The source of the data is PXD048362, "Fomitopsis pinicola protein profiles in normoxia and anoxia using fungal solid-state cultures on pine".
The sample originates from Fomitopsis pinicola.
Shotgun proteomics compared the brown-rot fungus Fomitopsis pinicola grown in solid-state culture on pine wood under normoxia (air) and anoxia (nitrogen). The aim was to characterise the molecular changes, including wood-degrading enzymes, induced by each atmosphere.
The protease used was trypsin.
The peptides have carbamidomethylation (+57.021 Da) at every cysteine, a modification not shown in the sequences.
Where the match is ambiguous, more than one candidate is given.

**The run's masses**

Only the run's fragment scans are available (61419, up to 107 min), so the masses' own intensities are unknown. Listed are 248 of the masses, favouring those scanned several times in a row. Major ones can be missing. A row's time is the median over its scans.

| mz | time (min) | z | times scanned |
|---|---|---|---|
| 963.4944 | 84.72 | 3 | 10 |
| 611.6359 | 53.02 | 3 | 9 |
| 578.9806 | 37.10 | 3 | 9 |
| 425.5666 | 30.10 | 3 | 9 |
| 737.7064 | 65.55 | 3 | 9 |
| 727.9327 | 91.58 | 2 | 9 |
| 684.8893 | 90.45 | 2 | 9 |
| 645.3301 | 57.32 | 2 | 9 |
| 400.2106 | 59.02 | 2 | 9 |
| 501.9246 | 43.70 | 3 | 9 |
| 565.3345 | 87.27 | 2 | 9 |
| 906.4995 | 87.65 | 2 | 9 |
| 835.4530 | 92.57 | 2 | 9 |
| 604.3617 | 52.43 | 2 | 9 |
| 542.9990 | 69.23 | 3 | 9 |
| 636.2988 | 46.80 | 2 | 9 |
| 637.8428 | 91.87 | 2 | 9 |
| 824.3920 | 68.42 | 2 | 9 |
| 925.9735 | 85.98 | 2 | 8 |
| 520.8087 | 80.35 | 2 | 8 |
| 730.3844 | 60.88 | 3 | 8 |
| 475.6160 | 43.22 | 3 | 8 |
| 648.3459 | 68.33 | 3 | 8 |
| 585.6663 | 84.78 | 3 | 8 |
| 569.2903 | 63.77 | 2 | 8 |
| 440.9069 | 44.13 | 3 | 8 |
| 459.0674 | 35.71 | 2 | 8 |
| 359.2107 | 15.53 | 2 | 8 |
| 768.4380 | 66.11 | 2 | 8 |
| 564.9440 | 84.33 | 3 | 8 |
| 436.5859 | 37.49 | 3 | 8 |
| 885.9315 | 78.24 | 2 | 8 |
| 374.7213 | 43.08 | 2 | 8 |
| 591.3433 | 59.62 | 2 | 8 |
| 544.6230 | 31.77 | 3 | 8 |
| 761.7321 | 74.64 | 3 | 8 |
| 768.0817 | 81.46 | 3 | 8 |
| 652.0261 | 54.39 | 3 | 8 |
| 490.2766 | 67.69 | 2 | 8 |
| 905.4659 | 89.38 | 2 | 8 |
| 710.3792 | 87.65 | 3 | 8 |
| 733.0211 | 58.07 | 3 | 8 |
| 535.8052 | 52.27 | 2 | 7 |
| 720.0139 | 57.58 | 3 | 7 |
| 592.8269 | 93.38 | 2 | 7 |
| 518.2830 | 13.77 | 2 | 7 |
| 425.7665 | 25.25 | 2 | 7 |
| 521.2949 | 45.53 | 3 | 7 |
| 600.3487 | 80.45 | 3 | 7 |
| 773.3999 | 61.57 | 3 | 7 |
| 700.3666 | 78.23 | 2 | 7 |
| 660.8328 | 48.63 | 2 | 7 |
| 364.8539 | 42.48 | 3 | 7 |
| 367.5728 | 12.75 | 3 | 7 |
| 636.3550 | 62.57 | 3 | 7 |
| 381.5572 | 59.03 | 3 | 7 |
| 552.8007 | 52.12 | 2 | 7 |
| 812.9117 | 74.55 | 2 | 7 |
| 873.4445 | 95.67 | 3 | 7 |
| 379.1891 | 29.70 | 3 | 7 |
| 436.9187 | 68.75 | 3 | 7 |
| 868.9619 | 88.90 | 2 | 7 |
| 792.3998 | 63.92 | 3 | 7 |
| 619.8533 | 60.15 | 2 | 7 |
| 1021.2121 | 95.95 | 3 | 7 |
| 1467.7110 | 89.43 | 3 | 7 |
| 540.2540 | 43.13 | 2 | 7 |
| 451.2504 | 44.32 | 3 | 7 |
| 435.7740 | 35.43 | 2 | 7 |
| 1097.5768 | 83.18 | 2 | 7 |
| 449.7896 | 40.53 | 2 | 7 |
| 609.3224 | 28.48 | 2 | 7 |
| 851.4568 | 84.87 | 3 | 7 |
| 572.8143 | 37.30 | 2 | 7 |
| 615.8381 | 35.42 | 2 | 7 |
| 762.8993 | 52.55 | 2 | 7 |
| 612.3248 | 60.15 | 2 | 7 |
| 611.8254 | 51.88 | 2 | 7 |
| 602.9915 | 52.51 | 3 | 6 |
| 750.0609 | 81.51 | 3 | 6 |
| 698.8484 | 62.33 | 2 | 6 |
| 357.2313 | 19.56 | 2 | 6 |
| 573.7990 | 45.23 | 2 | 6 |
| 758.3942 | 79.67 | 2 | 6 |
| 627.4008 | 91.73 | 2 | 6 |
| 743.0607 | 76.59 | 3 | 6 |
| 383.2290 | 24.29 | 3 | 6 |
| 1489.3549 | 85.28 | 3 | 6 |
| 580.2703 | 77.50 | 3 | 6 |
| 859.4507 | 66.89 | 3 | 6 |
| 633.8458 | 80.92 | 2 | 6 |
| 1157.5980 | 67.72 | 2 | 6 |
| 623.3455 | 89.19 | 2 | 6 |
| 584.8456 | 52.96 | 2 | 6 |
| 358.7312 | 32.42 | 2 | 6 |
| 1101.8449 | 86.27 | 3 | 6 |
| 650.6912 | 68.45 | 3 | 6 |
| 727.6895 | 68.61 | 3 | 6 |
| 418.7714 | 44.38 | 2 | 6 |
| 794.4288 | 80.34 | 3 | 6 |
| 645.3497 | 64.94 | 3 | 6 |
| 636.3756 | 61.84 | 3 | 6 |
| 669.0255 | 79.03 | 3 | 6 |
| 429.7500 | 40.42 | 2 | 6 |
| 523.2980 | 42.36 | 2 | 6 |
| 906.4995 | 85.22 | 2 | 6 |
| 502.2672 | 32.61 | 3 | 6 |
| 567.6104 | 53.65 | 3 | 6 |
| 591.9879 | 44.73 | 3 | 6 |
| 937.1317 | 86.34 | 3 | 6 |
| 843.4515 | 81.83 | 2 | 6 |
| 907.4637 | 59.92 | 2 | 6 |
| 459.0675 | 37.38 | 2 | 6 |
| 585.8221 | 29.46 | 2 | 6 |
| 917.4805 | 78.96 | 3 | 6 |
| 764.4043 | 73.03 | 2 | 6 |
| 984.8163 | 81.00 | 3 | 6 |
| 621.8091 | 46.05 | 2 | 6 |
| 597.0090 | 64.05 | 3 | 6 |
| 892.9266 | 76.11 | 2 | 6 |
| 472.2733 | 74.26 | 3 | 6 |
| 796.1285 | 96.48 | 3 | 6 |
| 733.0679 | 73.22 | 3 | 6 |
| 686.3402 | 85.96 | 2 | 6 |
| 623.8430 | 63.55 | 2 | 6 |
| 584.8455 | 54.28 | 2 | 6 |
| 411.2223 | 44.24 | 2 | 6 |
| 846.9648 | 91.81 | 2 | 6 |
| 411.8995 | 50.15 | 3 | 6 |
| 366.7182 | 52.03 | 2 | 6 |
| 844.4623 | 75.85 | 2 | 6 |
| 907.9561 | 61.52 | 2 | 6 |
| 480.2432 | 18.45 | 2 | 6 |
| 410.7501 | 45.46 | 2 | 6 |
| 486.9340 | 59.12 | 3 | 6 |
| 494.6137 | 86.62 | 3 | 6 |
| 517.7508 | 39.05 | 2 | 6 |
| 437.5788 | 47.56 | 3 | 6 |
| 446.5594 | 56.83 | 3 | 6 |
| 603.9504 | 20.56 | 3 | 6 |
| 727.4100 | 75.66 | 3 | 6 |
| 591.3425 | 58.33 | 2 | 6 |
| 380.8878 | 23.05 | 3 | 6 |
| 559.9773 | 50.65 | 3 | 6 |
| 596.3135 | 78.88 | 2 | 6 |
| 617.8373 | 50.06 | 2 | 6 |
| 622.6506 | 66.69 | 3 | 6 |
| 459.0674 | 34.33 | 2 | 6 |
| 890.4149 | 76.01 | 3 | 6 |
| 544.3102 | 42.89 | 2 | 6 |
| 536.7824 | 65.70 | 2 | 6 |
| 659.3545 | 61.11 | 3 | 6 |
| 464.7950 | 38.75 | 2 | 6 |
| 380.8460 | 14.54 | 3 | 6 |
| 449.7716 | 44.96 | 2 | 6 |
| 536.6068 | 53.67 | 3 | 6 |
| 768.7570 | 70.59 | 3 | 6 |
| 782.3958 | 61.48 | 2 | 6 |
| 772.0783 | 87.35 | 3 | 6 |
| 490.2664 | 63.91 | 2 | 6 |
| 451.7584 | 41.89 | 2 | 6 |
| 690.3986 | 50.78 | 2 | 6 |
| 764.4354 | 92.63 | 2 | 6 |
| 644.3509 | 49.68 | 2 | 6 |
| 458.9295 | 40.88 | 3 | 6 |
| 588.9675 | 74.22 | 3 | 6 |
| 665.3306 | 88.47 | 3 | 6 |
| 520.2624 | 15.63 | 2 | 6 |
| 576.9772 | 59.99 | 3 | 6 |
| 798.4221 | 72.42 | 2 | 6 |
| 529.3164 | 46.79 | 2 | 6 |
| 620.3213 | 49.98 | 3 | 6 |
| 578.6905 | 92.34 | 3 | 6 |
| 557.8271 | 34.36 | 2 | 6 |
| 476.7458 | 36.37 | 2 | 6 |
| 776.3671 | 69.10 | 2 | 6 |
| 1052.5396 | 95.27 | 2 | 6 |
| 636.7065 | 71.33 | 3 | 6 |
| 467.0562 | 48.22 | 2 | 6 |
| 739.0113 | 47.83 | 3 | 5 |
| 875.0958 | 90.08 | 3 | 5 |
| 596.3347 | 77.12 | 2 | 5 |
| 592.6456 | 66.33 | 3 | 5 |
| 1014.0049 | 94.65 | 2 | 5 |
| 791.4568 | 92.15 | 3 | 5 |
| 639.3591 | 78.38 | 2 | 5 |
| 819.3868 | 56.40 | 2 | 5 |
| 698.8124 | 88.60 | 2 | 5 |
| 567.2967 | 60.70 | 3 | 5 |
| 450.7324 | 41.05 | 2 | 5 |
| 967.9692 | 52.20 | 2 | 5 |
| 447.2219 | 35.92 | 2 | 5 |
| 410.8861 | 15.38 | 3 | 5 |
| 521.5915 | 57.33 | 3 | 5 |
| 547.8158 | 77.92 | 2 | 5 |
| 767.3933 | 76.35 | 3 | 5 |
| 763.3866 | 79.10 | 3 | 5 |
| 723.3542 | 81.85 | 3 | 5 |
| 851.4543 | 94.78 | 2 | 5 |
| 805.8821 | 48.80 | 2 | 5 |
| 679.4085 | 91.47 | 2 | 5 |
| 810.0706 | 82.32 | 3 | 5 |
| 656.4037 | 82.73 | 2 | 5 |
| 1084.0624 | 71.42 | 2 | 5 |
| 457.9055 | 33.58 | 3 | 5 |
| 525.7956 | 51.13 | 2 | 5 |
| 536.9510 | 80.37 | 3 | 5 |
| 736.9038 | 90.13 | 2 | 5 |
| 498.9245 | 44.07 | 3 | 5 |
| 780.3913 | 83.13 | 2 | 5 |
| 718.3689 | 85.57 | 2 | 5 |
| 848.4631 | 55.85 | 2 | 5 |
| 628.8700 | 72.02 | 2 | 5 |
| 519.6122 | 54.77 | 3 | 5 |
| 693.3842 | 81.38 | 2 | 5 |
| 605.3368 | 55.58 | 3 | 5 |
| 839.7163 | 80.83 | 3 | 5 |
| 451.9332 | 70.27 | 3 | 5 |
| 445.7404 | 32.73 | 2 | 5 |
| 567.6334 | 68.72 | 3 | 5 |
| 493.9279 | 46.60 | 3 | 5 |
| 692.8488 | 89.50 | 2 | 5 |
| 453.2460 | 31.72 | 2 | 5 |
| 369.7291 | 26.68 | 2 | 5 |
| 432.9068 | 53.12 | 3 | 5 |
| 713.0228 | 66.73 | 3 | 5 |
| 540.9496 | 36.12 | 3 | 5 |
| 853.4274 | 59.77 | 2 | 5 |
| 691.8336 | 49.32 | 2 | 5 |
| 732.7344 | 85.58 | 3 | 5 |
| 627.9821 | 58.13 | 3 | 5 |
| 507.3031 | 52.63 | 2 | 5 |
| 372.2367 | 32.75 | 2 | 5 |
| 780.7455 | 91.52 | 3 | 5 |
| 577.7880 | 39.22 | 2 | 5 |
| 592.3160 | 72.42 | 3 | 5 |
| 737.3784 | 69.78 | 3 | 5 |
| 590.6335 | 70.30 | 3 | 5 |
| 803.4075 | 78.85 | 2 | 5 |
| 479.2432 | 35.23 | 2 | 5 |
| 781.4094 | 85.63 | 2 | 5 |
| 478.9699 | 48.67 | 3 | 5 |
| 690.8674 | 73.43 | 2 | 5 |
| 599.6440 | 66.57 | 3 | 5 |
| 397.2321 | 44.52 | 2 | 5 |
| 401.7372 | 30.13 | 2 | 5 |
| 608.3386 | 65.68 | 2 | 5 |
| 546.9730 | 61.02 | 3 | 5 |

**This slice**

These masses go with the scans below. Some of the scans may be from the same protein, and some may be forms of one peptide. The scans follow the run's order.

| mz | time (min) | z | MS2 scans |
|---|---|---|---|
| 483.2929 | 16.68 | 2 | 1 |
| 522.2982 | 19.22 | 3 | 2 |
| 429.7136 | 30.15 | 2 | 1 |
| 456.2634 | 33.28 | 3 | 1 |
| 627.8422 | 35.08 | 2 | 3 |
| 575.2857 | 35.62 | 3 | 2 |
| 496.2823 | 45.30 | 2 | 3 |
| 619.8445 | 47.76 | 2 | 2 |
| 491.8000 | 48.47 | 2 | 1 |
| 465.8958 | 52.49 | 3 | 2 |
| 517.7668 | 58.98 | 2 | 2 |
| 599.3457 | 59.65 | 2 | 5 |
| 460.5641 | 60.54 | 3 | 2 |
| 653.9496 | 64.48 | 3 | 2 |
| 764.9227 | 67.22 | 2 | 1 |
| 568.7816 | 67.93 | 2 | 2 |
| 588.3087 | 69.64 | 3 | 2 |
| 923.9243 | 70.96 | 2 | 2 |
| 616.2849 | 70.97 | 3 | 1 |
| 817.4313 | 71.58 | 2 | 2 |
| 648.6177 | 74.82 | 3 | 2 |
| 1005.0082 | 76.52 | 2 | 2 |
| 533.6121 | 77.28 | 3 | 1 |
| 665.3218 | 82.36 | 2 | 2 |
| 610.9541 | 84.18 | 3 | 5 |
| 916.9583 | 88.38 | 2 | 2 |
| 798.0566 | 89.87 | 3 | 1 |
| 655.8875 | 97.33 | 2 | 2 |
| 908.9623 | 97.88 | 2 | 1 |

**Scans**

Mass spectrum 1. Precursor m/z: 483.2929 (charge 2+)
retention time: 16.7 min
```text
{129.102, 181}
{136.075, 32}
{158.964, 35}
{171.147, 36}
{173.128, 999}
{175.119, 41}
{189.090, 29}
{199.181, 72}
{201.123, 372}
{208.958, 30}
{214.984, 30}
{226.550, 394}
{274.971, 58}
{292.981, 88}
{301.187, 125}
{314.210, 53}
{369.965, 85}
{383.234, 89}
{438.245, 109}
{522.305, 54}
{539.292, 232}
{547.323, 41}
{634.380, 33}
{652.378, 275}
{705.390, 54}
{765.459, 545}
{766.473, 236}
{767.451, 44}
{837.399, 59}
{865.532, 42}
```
Peptide matches:
  TVIITHGPK (confidence 0.99)
Protein: Adenosine kinase (FOMPIDRAFT_1024210, S8E7N0, Fomitopsis schrenkii)
Labelled peaks:
m/z 173.128: a2
m/z 765.459: y7
m/z 201.123: b2
m/z 652.378: y6
m/z 539.292: y5
m/z 129.102: y1-H2O
m/z 301.187: y3
m/z 438.245: y4
m/z 383.234: y7 2+
m/z 314.210: b3

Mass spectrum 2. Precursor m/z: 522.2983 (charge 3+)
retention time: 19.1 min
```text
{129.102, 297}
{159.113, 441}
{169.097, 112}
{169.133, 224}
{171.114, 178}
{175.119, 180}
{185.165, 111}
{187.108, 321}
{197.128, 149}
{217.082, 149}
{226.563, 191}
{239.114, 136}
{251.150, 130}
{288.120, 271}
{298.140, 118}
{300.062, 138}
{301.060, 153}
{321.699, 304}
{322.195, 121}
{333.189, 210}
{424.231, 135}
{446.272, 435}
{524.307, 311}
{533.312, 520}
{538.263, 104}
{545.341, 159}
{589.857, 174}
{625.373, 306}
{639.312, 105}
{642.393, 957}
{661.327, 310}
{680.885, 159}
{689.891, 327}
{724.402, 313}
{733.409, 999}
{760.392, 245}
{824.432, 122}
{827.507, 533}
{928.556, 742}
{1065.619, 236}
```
Peptide matches:
  VSEALHTGKPVIASR (confidence 0.99)
Protein: Uncharacterized protein (FOMPIDRAFT_161733, S8FP49, Fomitopsis schrenkii)
Labelled peaks:
m/z 733.409: y14 2+
m/z 642.393: y6
m/z 928.556: y9
m/z 827.507: y8
m/z 533.312: y10 2+
m/z 159.113: a2
m/z 446.272: y4
m/z 689.891: y13 2+
m/z 187.108: b2
m/z 724.402: y14-H2O 2+
m/z 524.307: y10-H2O 2+
m/z 625.373: y12 2+
m/z 321.699: y6 2+
m/z 288.120: int. SEA
m/z 1065.619: y10
m/z 169.133: int. PV-CO
m/z 333.189: y3
m/z 175.119: y1
m/z 589.857: y11 2+
m/z 680.885: y13-H2O 2+
m/z 545.341: y5
m/z 217.082: int. SE
m/z 197.128: int. PV
m/z 239.114: int. HT
m/z 424.231: int. HTGK
m/z 251.150: int. LH
m/z 298.140: b3-H2O
m/z 169.097: b2-H2O

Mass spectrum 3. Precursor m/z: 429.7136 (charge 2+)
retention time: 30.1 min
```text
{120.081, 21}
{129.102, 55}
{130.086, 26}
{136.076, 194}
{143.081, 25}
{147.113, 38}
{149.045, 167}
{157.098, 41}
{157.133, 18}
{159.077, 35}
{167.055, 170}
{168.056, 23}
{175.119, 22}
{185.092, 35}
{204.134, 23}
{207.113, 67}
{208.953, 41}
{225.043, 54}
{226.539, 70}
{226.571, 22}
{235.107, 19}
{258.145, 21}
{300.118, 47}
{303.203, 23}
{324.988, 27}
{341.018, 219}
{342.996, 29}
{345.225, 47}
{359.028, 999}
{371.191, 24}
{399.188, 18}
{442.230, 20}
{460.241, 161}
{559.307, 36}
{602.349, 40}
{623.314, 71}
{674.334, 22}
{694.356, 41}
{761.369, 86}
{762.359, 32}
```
Peptide matches:
  PSDVPSEK (confidence 0.99)
Protein: Uncharacterized protein (FOMPIDRAFT_161733, S8FP49, Fomitopsis schrenkii)
Labelled peaks:
m/z 460.241: y4
m/z 761.369: y7
m/z 129.102: y1-H2O
m/z 300.118: b3
m/z 157.098: a2
m/z 147.113: y1
m/z 559.307: y5
m/z 185.092: b2
m/z 130.086: y1-NH3
m/z 371.191: a4
m/z 674.334: y6
m/z 258.145: y2-H2O
m/z 442.230: y4-H2O
m/z 399.188: b4

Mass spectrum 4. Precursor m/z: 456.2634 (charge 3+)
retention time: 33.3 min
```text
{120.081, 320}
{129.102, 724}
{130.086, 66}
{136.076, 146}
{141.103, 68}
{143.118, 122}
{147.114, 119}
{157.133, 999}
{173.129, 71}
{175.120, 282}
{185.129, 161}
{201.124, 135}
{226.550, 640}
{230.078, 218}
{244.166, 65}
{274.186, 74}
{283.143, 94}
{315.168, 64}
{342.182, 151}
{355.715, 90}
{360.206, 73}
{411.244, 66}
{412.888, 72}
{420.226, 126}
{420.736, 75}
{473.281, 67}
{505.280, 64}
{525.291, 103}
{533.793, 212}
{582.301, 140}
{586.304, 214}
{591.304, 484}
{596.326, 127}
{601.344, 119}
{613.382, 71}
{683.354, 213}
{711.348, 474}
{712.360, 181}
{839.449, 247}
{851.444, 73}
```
Peptide matches:
  KVLLTEPPMNPK (confidence 0.80)
Protein: Actin-related protein 2 (FOMPIDRAFT_1117116, S8ED70, Fomitopsis schrenkii), if the peptide is right
Labelled peaks:
m/z 129.102: y1-H2O
m/z 586.304: y5
m/z 683.354: y6
m/z 342.182: y6 2+
m/z 147.114: y1
m/z 130.086: y1-NH3
m/z 244.166: y2

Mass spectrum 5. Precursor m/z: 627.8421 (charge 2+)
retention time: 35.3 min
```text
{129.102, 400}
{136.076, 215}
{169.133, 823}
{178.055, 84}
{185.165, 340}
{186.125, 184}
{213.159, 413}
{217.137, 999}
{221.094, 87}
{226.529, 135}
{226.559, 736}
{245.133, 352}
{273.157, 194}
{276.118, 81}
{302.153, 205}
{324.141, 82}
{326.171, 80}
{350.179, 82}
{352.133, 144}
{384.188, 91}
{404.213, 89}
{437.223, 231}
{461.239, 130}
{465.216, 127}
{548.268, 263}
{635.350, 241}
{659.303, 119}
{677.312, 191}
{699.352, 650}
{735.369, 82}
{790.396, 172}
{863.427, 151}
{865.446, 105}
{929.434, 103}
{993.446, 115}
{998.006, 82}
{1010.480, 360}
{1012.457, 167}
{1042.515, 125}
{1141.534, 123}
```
Peptide matches:
  VLLTEPPM[Oxidation]NPK (confidence 0.90)
Protein: Actin-related protein 2 (FOMPIDRAFT_1117116, S8ED70, Fomitopsis schrenkii)
Labelled peaks:
m/z 699.352: y6
m/z 213.159: b2
m/z 129.102: y1-H2O
m/z 185.165: a2
m/z 635.350: y6-CH4SO
m/z 465.216: y8 2+
m/z 1042.515: y9
m/z 929.434: y8
m/z 350.179: y6 2+

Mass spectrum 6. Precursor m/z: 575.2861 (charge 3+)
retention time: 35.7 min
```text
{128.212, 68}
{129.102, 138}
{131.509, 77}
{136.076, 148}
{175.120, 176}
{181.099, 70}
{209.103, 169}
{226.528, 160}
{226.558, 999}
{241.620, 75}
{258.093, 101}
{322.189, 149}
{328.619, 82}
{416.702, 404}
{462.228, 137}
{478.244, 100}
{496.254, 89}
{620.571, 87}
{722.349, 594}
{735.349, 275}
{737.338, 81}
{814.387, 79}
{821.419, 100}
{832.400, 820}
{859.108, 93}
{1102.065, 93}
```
Peptide matches:
  AHLSSPEVAPCIESAR (confidence 0.99)
Protein: Adenosine kinase (FOMPIDRAFT_1024210, S8E7N0, Fomitopsis schrenkii)
Labelled peaks:
m/z 832.400: y7
m/z 722.349: b7
m/z 416.702: y7 2+
m/z 735.349: y6
m/z 175.120: y1
m/z 209.103: b2
m/z 322.189: b3
m/z 462.228: y4
m/z 258.093: int. PC
m/z 478.244: b5-H2O
m/z 821.419: b8
m/z 496.254: b5
m/z 814.387: y7-H2O

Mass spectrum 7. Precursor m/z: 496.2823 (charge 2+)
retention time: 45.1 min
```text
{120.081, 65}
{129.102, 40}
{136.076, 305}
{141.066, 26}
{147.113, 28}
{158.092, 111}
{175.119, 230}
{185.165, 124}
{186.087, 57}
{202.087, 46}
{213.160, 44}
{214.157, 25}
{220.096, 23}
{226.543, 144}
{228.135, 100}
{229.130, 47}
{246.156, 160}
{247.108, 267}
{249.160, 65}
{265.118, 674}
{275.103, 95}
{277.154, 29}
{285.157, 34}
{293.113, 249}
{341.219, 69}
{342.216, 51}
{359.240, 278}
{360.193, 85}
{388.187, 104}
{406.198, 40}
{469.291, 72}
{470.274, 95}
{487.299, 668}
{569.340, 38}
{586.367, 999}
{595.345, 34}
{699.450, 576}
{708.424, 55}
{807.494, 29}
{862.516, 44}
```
Peptide matches:
  EYIVQIAR (confidence 0.99)
Protein: Uncharacterized protein (FOMPIDRAFT_161733, S8FP49, Fomitopsis schrenkii)
Labelled peaks:
m/z 586.367: y5
m/z 265.118: a2
m/z 487.299: y4
m/z 699.450: y6
m/z 136.076: immonium Y
m/z 359.240: y3
m/z 293.113: b2
m/z 175.119: y1
m/z 246.156: y2
m/z 185.165: int. IV-CO
m/z 158.092: y1-NH3
m/z 388.187: b3-H2O
m/z 228.135: int. VQ
m/z 275.103: b2-H2O
m/z 470.274: y4-NH3
m/z 469.291: y4-H2O
m/z 341.219: int. IVQ
m/z 249.160: int. YI-CO
m/z 342.216: y3-NH3
m/z 229.130: y2-NH3
m/z 862.516: y7
m/z 213.160: int. IV
m/z 406.198: b3
m/z 569.340: y5-NH3
m/z 277.154: int. YI

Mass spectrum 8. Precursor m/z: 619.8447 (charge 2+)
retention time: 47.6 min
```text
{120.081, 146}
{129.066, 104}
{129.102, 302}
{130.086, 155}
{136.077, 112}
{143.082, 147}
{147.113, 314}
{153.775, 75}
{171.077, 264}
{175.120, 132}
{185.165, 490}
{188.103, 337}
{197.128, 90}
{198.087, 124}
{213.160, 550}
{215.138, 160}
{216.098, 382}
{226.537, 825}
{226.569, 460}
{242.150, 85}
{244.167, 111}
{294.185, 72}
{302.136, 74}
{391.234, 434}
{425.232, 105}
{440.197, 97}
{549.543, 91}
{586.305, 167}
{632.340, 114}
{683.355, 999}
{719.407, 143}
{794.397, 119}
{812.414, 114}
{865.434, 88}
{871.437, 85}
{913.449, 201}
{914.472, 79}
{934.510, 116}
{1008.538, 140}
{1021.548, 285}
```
Compared with scan 5, the neutral mass is about 15.99 Da lighter. The peaks in common include that scan's b2. Shifted by that mass: scan 5's y6 to 683.355, y8 to 913.449.
Peptide matches:
  VLLTEPPMNPK (confidence 0.99)
Protein: Actin-related protein 2 (FOMPIDRAFT_1117116, S8ED70, Fomitopsis schrenkii)
Labelled peaks:
m/z 683.355: y6
m/z 213.160: b2
m/z 185.165: a2
m/z 147.113: y1
m/z 129.102: y1-H2O
m/z 913.449: y8
m/z 586.305: y5
m/z 130.086: y1-NH3
m/z 794.397: y7-H2O
m/z 244.167: y2
m/z 440.197: int. PPMN

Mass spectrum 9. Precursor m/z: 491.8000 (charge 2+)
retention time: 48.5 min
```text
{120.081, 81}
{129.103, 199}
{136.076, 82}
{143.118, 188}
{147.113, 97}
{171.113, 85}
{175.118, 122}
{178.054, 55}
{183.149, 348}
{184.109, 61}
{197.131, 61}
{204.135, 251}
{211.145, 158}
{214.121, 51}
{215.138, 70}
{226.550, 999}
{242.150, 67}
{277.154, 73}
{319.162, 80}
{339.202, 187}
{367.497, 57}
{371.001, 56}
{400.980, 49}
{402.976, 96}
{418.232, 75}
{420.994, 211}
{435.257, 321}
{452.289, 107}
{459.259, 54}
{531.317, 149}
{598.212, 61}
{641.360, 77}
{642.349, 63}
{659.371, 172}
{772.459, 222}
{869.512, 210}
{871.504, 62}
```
Peptide matches:
  IPLQIVDGK (confidence 0.99)
Protein: Uncharacterized protein (FOMPIDRAFT_161733, S8FP49, Fomitopsis schrenkii)
Labelled peaks:
m/z 183.149: a2
m/z 435.257: y8 2+
m/z 204.135: y2
m/z 772.459: y7
m/z 869.512: y8
m/z 129.103: y1-H2O
m/z 339.202: int. PLQ
m/z 659.371: y6
m/z 211.145: b2
m/z 531.317: y5
m/z 452.289: b4
m/z 147.113: y1
m/z 319.162: y3
m/z 641.360: y6-H2O
m/z 418.232: y4
m/z 242.150: int. LQ
m/z 642.349: y6-NH3

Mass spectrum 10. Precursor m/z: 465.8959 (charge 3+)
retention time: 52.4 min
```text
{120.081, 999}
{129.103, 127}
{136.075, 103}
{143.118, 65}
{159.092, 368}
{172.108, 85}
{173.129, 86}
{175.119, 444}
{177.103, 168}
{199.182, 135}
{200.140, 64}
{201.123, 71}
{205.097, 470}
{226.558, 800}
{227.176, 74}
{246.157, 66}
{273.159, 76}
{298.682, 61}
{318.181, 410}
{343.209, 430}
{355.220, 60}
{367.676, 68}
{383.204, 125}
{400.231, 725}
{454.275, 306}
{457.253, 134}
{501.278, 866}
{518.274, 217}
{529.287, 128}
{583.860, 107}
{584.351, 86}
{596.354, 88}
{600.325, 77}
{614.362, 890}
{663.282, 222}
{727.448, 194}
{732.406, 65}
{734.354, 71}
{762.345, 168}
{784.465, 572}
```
Peptide matches:
  DKM[Oxidation]YELAWPAR (confidence 0.99)
Protein: Uncharacterized protein (FOMPIDRAFT_161733, S8FP49, Fomitopsis schrenkii)
Labelled peaks:
m/z 175.119: y1
m/z 343.209: y3
m/z 159.092: immonium W
m/z 529.287: y4
m/z 136.075: immonium Y
m/z 172.108: y3 2+
m/z 600.325: y5
m/z 246.157: y2
Looks chimeric with: FGLLTPGAR (2+, m/z 466.27): b2 205.097, b3 318.181, y4 400.231, y5 501.278, y6 614.362, y7 727.448, y8 784.465

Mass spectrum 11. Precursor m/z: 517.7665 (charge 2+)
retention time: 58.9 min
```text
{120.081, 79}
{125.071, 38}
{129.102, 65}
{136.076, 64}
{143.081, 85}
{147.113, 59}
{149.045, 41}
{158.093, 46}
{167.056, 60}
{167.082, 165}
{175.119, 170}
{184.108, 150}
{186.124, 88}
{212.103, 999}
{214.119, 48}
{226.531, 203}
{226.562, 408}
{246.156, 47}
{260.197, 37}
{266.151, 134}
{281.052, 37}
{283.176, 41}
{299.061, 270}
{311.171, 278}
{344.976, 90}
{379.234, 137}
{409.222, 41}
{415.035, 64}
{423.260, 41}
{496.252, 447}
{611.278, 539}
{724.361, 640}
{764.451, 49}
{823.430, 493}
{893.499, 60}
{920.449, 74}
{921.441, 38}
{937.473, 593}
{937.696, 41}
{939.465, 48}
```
Peptide matches:
  PNVIDSYAR (confidence 0.99)
Protein: Uncharacterized protein (FOMPIDRAFT_161733, S8FP49, Fomitopsis schrenkii)
Labelled peaks:
m/z 212.103: b2
m/z 724.361: y6
m/z 937.473: y8
m/z 611.278: y5
m/z 823.430: y7
m/z 496.252: y4
m/z 311.171: b3
m/z 175.119: y1
m/z 184.108: a2
m/z 186.124: int. NV-CO
m/z 920.449: y8-NH3
m/z 136.076: immonium Y
m/z 214.119: int. NV
m/z 246.156: y2
m/z 158.093: y1-NH3
m/z 283.176: a3
m/z 409.222: y3

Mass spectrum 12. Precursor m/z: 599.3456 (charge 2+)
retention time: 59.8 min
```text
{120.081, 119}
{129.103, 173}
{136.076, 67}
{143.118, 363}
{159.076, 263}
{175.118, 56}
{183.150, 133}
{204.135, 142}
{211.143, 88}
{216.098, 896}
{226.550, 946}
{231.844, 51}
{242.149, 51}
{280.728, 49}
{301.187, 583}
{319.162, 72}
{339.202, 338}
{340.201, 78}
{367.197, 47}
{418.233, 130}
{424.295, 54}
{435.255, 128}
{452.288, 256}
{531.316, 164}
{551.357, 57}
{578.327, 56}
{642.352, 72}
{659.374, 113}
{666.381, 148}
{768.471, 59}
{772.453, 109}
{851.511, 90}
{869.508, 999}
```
Relative to scan 9, this peptide measures about 215.09 Da heavier. The peaks in common include that scan's y2, y3, y4, y5, y6, y7, y8 and y8 2+.
Peptide matches:
  TGGIPLQIVDGK (confidence 0.99)
Protein: Uncharacterized protein (FOMPIDRAFT_161733, S8FP49, Fomitopsis schrenkii)
Labelled peaks:
m/z 869.508: y8
m/z 216.098: b3
m/z 339.202: int. PLQ
m/z 159.076: b2
m/z 452.288: int. IPLQ
m/z 129.103: y1-H2O
m/z 531.316: y5
m/z 666.381: int. PLQIVD
m/z 204.135: y2
m/z 183.150: int. IP-CO
m/z 418.233: y4
m/z 435.255: y8 2+
m/z 659.374: y6
m/z 772.453: y7
m/z 851.511: y8-H2O
m/z 211.143: int. IP
m/z 319.162: y3
m/z 642.352: y6-NH3
m/z 551.357: int. PLQIV
m/z 242.149: int. LQ

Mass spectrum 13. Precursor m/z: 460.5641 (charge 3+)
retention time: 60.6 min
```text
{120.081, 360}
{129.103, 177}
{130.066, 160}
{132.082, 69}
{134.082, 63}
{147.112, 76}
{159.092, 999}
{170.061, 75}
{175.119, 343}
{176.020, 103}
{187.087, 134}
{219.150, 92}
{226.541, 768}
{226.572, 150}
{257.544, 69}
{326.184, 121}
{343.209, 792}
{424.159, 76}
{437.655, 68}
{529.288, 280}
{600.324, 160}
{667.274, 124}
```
Relative to scan 10, the neutral mass is about 16.00 Da lighter. Recurring here: scan 10's y1, y3, y4 and y5.
Peptide matches:
  DKMYELAWPAR (confidence 0.99)
Protein: Uncharacterized protein (FOMPIDRAFT_161733, S8FP49, Fomitopsis schrenkii)
Labelled peaks:
m/z 159.092: immonium W
m/z 343.209: y3
m/z 175.119: y1
m/z 529.288: y4
m/z 600.324: y5
m/z 667.274: b5
m/z 326.184: y3-NH3

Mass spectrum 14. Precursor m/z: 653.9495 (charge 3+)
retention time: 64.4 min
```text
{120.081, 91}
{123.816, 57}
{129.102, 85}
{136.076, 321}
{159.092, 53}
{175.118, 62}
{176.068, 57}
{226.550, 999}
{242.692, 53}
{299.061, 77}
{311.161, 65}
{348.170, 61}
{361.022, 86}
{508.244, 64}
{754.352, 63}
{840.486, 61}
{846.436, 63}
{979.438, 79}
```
Peptide matches:
  HLDPWDSQYYM[Oxidation]GEFR (confidence 0.60)
Protein: Uncharacterized protein (FOMPIDRAFT_161733, S8FP49, Fomitopsis schrenkii), if the peptide is right
Labelled peaks:
m/z 136.076: immonium Y
m/z 120.081: immonium F
m/z 979.438: b8
m/z 508.244: y4
m/z 754.352: y6-CH4SO
m/z 175.118: y1
m/z 348.170: b3-H2O
m/z 159.092: immonium W

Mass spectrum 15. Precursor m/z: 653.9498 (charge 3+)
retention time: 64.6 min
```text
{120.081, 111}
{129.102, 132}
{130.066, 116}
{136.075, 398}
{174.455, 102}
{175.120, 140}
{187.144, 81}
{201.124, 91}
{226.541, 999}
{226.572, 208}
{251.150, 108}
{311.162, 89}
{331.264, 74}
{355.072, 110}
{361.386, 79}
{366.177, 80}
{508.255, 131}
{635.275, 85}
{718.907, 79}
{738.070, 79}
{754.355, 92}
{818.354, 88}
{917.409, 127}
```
Peptide matches:
  HLDPWDSQYYM[Oxidation]GEFR (confidence 0.90)
Protein: Uncharacterized protein (FOMPIDRAFT_161733, S8FP49, Fomitopsis schrenkii)
Labelled peaks:
m/z 136.075: immonium Y
m/z 175.120: y1
m/z 508.255: y4
m/z 120.081: immonium F
m/z 251.150: b2
m/z 754.355: y6-CH4SO
m/z 818.354: y6
m/z 366.177: b3

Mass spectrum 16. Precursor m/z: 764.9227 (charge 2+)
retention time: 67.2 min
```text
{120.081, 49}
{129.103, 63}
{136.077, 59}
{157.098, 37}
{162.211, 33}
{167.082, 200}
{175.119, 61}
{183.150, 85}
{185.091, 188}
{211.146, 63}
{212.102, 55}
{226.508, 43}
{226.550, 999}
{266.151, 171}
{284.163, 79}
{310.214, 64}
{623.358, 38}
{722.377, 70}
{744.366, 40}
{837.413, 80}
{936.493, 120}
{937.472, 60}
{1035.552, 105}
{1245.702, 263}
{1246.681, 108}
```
Peptide matches:
  PSVPLVVDNGTGFVK (confidence 0.90)
Protein: Actin-related protein 2 (FOMPIDRAFT_1117116, S8ED70, Fomitopsis schrenkii)
Labelled peaks:
m/z 1245.702: y12
m/z 167.082: b2-H2O
m/z 185.091: b2
m/z 266.151: b3-H2O
m/z 936.493: y9
m/z 1035.552: y10
m/z 183.150: int. PL-CO
m/z 837.413: y8
m/z 284.163: b3
m/z 722.377: y7
m/z 310.214: int. VPL
m/z 129.103: y1-H2O
m/z 211.146: int. PL
m/z 120.081: immonium F
m/z 157.098: a2

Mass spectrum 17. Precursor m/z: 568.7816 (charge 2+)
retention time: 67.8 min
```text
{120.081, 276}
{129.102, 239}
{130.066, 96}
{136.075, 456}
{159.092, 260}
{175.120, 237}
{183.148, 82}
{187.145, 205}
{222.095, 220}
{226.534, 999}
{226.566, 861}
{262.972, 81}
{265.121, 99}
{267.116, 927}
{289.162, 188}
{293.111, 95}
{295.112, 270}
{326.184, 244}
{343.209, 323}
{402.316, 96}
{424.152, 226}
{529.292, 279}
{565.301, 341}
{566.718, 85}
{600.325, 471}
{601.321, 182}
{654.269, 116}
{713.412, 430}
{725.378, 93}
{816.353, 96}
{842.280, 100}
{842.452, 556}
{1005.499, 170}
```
Against scan 13, this peptide measures about 243.12 Da lighter. Recurring here: scan 13's y1, y3, y4 and y5. Shifted by that mass: that scan's b5 to 424.152 (b3 here).
Peptide matches:
  MYELAWPAR (confidence 0.99)
Protein: Uncharacterized protein (FOMPIDRAFT_161733, S8FP49, Fomitopsis schrenkii)
Labelled peaks:
m/z 267.116: a2
m/z 842.452: y7
m/z 600.325: y5
m/z 136.075: immonium Y
m/z 713.412: y6
m/z 343.209: y3
m/z 529.292: y4
m/z 295.112: b2
m/z 159.092: immonium W
m/z 326.184: y3-NH3
m/z 175.120: y1
m/z 424.152: b3
m/z 1005.499: y8
m/z 265.121: int. YE-CO
m/z 293.111: int. YE

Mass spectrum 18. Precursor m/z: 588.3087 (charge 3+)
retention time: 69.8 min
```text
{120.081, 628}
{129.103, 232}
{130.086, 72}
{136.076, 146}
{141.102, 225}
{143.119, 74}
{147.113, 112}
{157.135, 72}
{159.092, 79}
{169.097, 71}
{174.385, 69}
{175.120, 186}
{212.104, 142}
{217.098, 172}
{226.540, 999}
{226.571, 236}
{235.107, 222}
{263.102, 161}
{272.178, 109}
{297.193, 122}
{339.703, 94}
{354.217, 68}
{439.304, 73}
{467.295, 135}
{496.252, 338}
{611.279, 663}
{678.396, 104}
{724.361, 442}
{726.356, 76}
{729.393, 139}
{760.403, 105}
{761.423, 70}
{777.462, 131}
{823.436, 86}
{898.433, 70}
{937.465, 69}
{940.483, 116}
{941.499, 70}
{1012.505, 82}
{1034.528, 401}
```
Compared with scan 11, the neutral mass is about 728.39 Da heavier. The peaks in common include that scan's y1, y4, y5, y6, y7 and y8. Moved by the same mass: that scan's b2 to 940.483 (b9 here).
Peptide matches:
  FDPAKGIPNVIDSYAR (confidence 0.99)
Protein: Uncharacterized protein (FOMPIDRAFT_161733, S8FP49, Fomitopsis schrenkii)
Labelled peaks:
m/z 611.279: y5
m/z 120.081: immonium F
m/z 724.361: y6
m/z 1034.528: y9
m/z 496.252: y4
m/z 141.102: int. PA-CO
m/z 235.107: a2
m/z 175.120: y1
m/z 263.102: b2
m/z 136.076: immonium Y
m/z 212.104: int. PN
m/z 729.393: b7
m/z 467.295: int. PAKGI
m/z 297.193: int. PAK
m/z 940.483: b9
m/z 823.436: y7
m/z 169.097: int. PA
m/z 937.465: y8

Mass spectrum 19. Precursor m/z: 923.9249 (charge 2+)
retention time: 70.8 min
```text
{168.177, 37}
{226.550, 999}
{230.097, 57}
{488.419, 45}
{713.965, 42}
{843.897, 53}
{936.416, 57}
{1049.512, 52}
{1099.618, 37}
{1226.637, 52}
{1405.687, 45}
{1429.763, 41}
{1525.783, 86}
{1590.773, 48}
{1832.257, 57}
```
Peptide matches:
  CPPSDQLLNALM[Oxidation]DNSR (confidence 0.90)
Protein: Uncharacterized protein (FOMPIDRAFT_161733, S8FP49, Fomitopsis schrenkii)
Labelled peaks:
m/z 936.416: y8
m/z 230.097: a2
m/z 843.897: y15 2+
m/z 1049.512: y9
m/z 1405.687: y12

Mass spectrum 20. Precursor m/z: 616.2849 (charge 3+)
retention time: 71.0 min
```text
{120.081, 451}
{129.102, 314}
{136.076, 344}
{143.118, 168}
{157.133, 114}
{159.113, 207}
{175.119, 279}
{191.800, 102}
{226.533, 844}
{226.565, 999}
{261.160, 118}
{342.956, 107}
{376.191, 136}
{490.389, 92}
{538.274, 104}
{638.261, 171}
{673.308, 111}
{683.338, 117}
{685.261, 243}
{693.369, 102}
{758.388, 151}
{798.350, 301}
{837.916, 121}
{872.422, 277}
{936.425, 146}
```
Peptide matches:
  CPPSDQLLNALM[Oxidation]DNSR (confidence 0.90)
Protein: Uncharacterized protein (FOMPIDRAFT_161733, S8FP49, Fomitopsis schrenkii)
Labelled peaks:
m/z 798.350: b7
m/z 175.119: y1
m/z 872.422: y8-CH4SO
m/z 685.261: b6
m/z 638.261: y5
m/z 936.425: y8
m/z 376.191: y3

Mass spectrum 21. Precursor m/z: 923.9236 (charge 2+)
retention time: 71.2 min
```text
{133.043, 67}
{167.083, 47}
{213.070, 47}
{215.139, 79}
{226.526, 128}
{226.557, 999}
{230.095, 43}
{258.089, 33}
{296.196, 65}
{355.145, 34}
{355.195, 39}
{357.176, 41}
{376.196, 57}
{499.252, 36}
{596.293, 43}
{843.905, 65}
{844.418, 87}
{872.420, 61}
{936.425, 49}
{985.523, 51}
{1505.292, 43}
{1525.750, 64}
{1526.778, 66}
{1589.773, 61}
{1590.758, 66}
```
Peptide matches:
  CPPSDQLLNALM[Oxidation]DNSR (confidence 0.90)
Protein: Uncharacterized protein (FOMPIDRAFT_161733, S8FP49, Fomitopsis schrenkii)
Labelled peaks:
m/z 133.043: a1
m/z 843.905: y15 2+
m/z 1589.773: y14
m/z 376.196: y3
m/z 936.425: y8
m/z 230.095: a2
m/z 355.145: b3
m/z 258.089: b2

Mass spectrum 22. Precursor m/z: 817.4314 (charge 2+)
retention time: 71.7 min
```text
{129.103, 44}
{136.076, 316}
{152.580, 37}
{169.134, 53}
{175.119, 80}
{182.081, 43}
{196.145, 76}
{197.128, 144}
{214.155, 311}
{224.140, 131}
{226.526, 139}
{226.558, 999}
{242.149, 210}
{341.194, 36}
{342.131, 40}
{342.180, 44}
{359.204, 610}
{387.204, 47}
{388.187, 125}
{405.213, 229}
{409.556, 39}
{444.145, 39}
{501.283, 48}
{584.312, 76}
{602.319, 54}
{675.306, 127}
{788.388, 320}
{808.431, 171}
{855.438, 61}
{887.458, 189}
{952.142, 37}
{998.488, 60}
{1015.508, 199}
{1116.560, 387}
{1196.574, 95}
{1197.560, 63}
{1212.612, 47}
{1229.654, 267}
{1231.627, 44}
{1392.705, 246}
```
Peptide matches:
  QLYLTQVLNSDPSR (confidence 0.99)
Protein: Actin-related protein 2 (FOMPIDRAFT_1117116, S8ED70, Fomitopsis schrenkii)
Labelled peaks:
m/z 359.204: y3
m/z 1116.560: y10
m/z 788.388: y7
m/z 136.076: immonium Y
m/z 214.155: a2
m/z 1229.654: y11
m/z 1392.705: y12
m/z 405.213: b3
m/z 242.149: b2
m/z 1015.508: y9
m/z 887.458: y8
m/z 808.431: precursor-H2O 2+
m/z 224.140: b2-H2O
m/z 675.306: y6
m/z 388.187: b3-NH3
m/z 175.119: y1
m/z 998.488: y9-NH3
m/z 602.319: b5-NH3
m/z 1212.612: y11-NH3
m/z 387.204: b3-H2O
m/z 342.180: y3-NH3
m/z 341.194: y3-H2O

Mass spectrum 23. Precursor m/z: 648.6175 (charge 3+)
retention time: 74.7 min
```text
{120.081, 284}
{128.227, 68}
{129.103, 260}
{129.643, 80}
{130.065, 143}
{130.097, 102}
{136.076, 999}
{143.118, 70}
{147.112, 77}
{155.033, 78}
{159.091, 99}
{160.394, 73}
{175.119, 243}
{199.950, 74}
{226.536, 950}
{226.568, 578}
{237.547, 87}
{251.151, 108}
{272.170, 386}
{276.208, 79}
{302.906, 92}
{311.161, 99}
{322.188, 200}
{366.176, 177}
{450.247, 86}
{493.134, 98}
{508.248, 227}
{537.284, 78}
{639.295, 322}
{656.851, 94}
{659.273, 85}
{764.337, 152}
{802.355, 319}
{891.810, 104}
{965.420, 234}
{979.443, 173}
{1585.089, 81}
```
Against scan 15, this peptide measures about 16.00 Da lighter. Recurring here: scan 15's b2, b3, y1 and y4. Shifted by that mass: that scan's y6 to 802.355.
Peptide matches:
  HLDPWDSQYYMGEFR (confidence 0.99)
Protein: Uncharacterized protein (FOMPIDRAFT_161733, S8FP49, Fomitopsis schrenkii)
Labelled peaks:
m/z 136.076: immonium Y
m/z 639.295: y5
m/z 802.355: y6
m/z 120.081: immonium F
m/z 175.119: y1
m/z 965.420: y7
m/z 508.248: y4
m/z 322.188: y2
m/z 366.176: b3
m/z 764.337: b6
m/z 251.151: b2
m/z 159.091: immonium W

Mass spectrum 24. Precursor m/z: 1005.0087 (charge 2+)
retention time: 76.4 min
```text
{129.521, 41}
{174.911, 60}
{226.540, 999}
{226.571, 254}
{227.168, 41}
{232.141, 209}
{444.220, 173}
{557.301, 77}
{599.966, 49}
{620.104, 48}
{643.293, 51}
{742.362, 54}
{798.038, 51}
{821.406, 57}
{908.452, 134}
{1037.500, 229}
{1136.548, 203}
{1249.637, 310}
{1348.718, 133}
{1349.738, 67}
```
Peptide matches:
  LSEETTVLVESYTLPDGR (confidence 0.99)
Protein: Actin-related protein 2 (FOMPIDRAFT_1117116, S8ED70, Fomitopsis schrenkii)
Labelled peaks:
m/z 1249.637: y11
m/z 1037.500: y9
m/z 232.141: y2
m/z 1136.548: y10
m/z 444.220: y4
m/z 908.452: y8
m/z 1348.718: y12
m/z 557.301: y5
m/z 821.406: y7
m/z 742.362: b7-H2O
m/z 643.293: b6-H2O

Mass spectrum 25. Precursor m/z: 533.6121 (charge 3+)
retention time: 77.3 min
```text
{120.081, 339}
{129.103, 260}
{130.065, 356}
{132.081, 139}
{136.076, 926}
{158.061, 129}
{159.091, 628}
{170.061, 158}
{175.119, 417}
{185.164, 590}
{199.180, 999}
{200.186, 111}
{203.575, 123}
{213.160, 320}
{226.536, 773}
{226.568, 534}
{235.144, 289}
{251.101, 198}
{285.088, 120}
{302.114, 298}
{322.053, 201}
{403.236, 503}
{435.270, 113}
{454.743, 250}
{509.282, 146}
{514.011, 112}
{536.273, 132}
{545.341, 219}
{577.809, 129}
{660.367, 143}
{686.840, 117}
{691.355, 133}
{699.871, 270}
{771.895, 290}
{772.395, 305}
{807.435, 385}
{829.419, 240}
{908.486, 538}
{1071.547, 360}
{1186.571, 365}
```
Peptide matches:
  LLWDYTFDEKLR (confidence 0.99)
Protein: Actin-related protein 2 (FOMPIDRAFT_1117116, S8ED70, Fomitopsis schrenkii)
Labelled peaks:
m/z 199.180: a2
m/z 136.076: immonium Y
m/z 159.091: immonium W
m/z 908.486: y7
m/z 175.119: y1
m/z 807.435: y6
m/z 1186.571: y9
m/z 1071.547: y8
m/z 120.081: immonium F
m/z 302.114: int. WD
m/z 454.743: y7 2+
m/z 545.341: y4
m/z 660.367: y5
m/z 536.273: y8 2+
m/z 200.186: a2 13C

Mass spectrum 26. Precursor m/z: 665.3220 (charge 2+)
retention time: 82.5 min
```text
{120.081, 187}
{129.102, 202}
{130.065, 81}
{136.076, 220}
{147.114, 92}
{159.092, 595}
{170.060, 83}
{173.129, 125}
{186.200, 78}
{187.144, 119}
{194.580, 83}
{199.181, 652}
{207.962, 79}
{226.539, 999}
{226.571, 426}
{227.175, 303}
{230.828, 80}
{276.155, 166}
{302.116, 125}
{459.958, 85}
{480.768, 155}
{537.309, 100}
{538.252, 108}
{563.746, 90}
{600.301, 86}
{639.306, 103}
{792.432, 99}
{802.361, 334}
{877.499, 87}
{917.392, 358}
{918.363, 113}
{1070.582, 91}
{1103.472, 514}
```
Relative to scan 25, this peptide measures about 269.19 Da lighter. Shifted by that mass: that scan's y4 to 276.155 (y2 here), y6 to 538.252 (y4 here), y7 to 639.306 (y5 here), y8 to 802.361 (y6 here), y9 to 917.392 (y7 here).
Peptide matches:
  LLWDYTFDEK (confidence 0.99)
Protein: Actin-related protein 2 (FOMPIDRAFT_1117116, S8ED70, Fomitopsis schrenkii)
Labelled peaks:
m/z 199.181: a2
m/z 159.092: immonium W
m/z 1103.472: y8
m/z 917.392: y7
m/z 802.361: y6
m/z 227.175: b2
m/z 136.076: immonium Y
m/z 129.102: y1-H2O
m/z 120.081: immonium F
m/z 276.155: y2
m/z 302.116: int. WD
m/z 538.252: y4
m/z 639.306: y5
m/z 147.114: y1

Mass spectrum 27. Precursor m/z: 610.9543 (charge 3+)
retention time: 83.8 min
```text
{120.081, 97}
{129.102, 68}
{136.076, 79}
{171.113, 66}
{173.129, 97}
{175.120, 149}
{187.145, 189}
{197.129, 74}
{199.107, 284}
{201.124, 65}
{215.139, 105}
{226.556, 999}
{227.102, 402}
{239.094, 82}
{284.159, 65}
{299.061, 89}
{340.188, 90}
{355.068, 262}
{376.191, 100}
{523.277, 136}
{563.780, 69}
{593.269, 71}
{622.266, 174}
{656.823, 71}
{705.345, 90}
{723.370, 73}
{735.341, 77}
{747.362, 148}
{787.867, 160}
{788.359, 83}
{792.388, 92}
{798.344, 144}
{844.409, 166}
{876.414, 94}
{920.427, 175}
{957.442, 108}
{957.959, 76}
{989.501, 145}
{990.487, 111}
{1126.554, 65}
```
Against scan 20, this peptide measures about 15.99 Da lighter. Recurring here: that scan's b7, y1 and y3. Moved by the same mass: scan 20's y5 to 622.266, y8 to 920.427.
Peptide matches:
  CPPSDQLLNALMDNSR (confidence 0.90)
Protein: Uncharacterized protein (FOMPIDRAFT_161733, S8FP49, Fomitopsis schrenkii)
Labelled peaks:
m/z 920.427: y8
m/z 622.266: y5
m/z 175.120: y1
m/z 798.344: b7
m/z 376.191: y3
m/z 788.359: y7-H2O
m/z 735.341: y6

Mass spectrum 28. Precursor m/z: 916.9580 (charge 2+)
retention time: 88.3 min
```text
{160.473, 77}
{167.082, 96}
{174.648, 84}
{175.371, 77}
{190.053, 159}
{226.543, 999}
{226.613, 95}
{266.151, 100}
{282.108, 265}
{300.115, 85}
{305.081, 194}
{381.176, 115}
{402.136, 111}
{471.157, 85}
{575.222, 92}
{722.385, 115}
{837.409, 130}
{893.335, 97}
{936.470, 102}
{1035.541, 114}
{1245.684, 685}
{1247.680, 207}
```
Against scan 16, the neutral mass is about 304.07 Da heavier. Recurring here: that scan's y7, y8, y10 and y12.
Peptide matches:
  [Acetyl]-M[Oxidation]DPSVPLVVDNGTGFVK (confidence 0.99)
Protein: Actin-related protein 2 (FOMPIDRAFT_1117116, S8ED70, Fomitopsis schrenkii)
Labelled peaks:
m/z 1245.684: y12
m/z 305.081: b2
m/z 190.053: b1
m/z 837.409: y8
m/z 722.385: y7
m/z 1035.541: y10
m/z 402.136: b3
m/z 936.470: y9
m/z 471.157: b4-H2O

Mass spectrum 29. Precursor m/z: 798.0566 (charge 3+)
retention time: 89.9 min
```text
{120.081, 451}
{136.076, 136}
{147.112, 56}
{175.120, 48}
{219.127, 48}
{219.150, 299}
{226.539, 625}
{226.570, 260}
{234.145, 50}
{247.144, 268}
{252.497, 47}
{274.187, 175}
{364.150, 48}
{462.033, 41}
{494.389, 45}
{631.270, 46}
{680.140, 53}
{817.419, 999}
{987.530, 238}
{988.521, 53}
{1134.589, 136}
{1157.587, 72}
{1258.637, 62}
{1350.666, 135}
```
Peptide matches:
  VFYMEGFFLTHGSESALELSK (confidence 0.90)
Protein: Adenosine kinase (FOMPIDRAFT_1024210, S8E7N0, Fomitopsis schrenkii)
Labelled peaks:
m/z 120.081: immonium F
m/z 219.150: a2
m/z 247.144: b2
m/z 136.076: immonium Y
m/z 1157.587: y11
m/z 1258.637: y12
m/z 147.112: y1
m/z 234.145: y2
Looks chimeric with: FVSEFGIPSFPDVR (2+, m/z 798.91): y1 175.120, y2 274.187, y7 817.419, y9 987.530, y10 1134.589, y12 1350.666

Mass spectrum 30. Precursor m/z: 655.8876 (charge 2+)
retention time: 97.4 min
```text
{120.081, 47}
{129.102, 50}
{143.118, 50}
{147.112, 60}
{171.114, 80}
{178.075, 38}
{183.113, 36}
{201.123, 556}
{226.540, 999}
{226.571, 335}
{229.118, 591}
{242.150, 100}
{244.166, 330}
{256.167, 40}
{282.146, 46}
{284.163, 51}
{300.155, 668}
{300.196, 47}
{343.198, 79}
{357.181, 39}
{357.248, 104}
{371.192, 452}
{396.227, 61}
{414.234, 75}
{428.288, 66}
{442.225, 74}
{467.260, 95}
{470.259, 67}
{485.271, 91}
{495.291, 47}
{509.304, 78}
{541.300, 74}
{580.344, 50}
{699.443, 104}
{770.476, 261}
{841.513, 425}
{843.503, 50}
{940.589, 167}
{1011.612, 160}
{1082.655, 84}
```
Peptide matches:
  DLAAVAASIAALPK (confidence 0.99)
Protein: Adenosine kinase (FOMPIDRAFT_1024210, S8E7N0, Fomitopsis schrenkii)
Labelled peaks:
m/z 300.155: b3
m/z 229.118: b2
m/z 201.123: a2
m/z 371.192: b4
m/z 841.513: y9
m/z 244.166: y2
m/z 770.476: y8
m/z 940.589: y10
m/z 1011.612: y11
m/z 357.248: y3
m/z 699.443: y7
m/z 242.150: int. AAV
m/z 1082.655: y12
m/z 171.114: int. AV
m/z 343.198: a4
m/z 541.300: b6
m/z 470.259: b5
m/z 428.288: y4
m/z 147.112: y1
m/z 143.118: int. AV-CO
m/z 129.102: y1-H2O
m/z 282.146: b3-H2O
m/z 256.167: int. LAA

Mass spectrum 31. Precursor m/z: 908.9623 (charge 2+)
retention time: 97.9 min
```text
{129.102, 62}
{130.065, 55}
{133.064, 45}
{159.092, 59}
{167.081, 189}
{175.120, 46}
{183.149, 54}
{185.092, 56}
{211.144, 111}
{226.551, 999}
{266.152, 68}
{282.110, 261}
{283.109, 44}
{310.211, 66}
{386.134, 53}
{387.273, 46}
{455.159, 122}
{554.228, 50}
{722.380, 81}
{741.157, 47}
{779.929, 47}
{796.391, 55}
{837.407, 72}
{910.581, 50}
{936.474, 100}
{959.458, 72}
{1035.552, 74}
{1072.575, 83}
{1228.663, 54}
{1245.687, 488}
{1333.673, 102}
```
Relative to scan 28, this peptide measures about 15.99 Da lighter. Recurring here: scan 28's y7, y8, y9, y10 and y12. Shifted by that mass: that scan's b3 to 386.134.
Peptide matches:
  [Acetyl]-MDPSVPLVVDNGTGFVK (confidence 0.90)
Protein: Actin-related protein 2 (FOMPIDRAFT_1117116, S8ED70, Fomitopsis schrenkii)
Labelled peaks:
m/z 1245.687: y12
m/z 455.159: b4-H2O
m/z 936.474: y9
m/z 722.380: y7
m/z 1035.552: y10
m/z 837.407: y8
m/z 310.211: int. VPL
m/z 129.102: y1-H2O
m/z 1228.663: y12-NH3
m/z 386.134: b3
m/z 554.228: b5-H2O

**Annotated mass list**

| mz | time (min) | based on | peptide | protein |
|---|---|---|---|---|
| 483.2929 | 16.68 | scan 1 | TVIITHGPK | Adenosine kinase (S8E7N0) |
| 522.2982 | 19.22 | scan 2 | VSEALHTGKPVIASR | Uncharacterized protein (S8FP49) |
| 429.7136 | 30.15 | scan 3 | PSDVPSEK | Uncharacterized protein (S8FP49) |
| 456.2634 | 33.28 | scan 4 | KVLLTEPPMNPK (uncertain) | Actin-related protein 2 (S8ED70), if the peptide is right |
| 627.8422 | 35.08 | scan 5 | VLLTEPPM[Oxidation]NPK | Actin-related protein 2 (S8ED70) |
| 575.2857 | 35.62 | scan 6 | AHLSSPEVAPCIESAR | Adenosine kinase (S8E7N0) |
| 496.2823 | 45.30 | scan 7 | EYIVQIAR | Uncharacterized protein (S8FP49) |
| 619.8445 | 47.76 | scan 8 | VLLTEPPMNPK | Actin-related protein 2 (S8ED70) |
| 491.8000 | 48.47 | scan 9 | IPLQIVDGK | Uncharacterized protein (S8FP49) |
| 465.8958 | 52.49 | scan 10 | DKM[Oxidation]YELAWPAR | Uncharacterized protein (S8FP49) |
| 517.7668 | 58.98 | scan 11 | PNVIDSYAR | Uncharacterized protein (S8FP49) |
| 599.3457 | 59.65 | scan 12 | TGGIPLQIVDGK | Uncharacterized protein (S8FP49) |
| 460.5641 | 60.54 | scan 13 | DKMYELAWPAR | Uncharacterized protein (S8FP49) |
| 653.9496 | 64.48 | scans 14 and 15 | HLDPWDSQYYM[Oxidation]GEFR | Uncharacterized protein (S8FP49) |
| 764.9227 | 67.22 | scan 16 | PSVPLVVDNGTGFVK | Actin-related protein 2 (S8ED70) |
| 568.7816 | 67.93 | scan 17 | MYELAWPAR | Uncharacterized protein (S8FP49) |
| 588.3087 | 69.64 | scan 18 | FDPAKGIPNVIDSYAR | Uncharacterized protein (S8FP49) |
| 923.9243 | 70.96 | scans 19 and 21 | CPPSDQLLNALM[Oxidation]DNSR | Uncharacterized protein (S8FP49) |
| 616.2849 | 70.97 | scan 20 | CPPSDQLLNALM[Oxidation]DNSR | Uncharacterized protein (S8FP49) |
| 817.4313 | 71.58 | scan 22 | QLYLTQVLNSDPSR | Actin-related protein 2 (S8ED70) |
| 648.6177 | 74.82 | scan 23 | HLDPWDSQYYMGEFR | Uncharacterized protein (S8FP49) |
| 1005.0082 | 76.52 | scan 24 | LSEETTVLVESYTLPDGR | Actin-related protein 2 (S8ED70) |
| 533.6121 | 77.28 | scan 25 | LLWDYTFDEKLR | Actin-related protein 2 (S8ED70) |
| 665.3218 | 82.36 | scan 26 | LLWDYTFDEK | Actin-related protein 2 (S8ED70) |
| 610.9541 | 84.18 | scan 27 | CPPSDQLLNALMDNSR | Uncharacterized protein (S8FP49) |
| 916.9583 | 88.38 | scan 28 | [Acetyl]-M[Oxidation]DPSVPLVVDNGTGFVK | Actin-related protein 2 (S8ED70) |
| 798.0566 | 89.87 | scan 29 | VFYMEGFFLTHGSESALELSK | Adenosine kinase (S8E7N0) |
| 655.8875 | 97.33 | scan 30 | DLAAVAASIAALPK | Adenosine kinase (S8E7N0) |
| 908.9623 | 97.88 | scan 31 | [Acetyl]-MDPSVPLVVDNGTGFVK | Actin-related protein 2 (S8ED70) |

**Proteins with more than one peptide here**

- Scans 1, 6, 29 and 30: 4 peptides of Adenosine kinase (FOMPIDRAFT_1024210, S8E7N0, Fomitopsis schrenkii). These scans cover residues 142-178, 235-248 and 256-264 of its 345 residues.
- Scans 2, 3, 7, 9, 10, 11, 12, 13, 15, 17, 18, 19, 20, 21, 23 and 27: 11 peptides of Uncharacterized protein (FOMPIDRAFT_161733, S8FP49, Fomitopsis schrenkii). These scans cover residues 441-448, 465-479, 485-519, 576-591 and 606-632 of its 732 residues. Scan 14 may belong here too.
- Scans 5, 8, 16, 22, 24, 25, 26, 28 and 31: 7 peptides of Actin-related protein 2 (FOMPIDRAFT_1117116, S8ED70, Fomitopsis schrenkii). These scans cover residues 1-17, 85-96, 104-114, 230-247 and 320-333 of its 391 residues. Scan 4 may belong here too.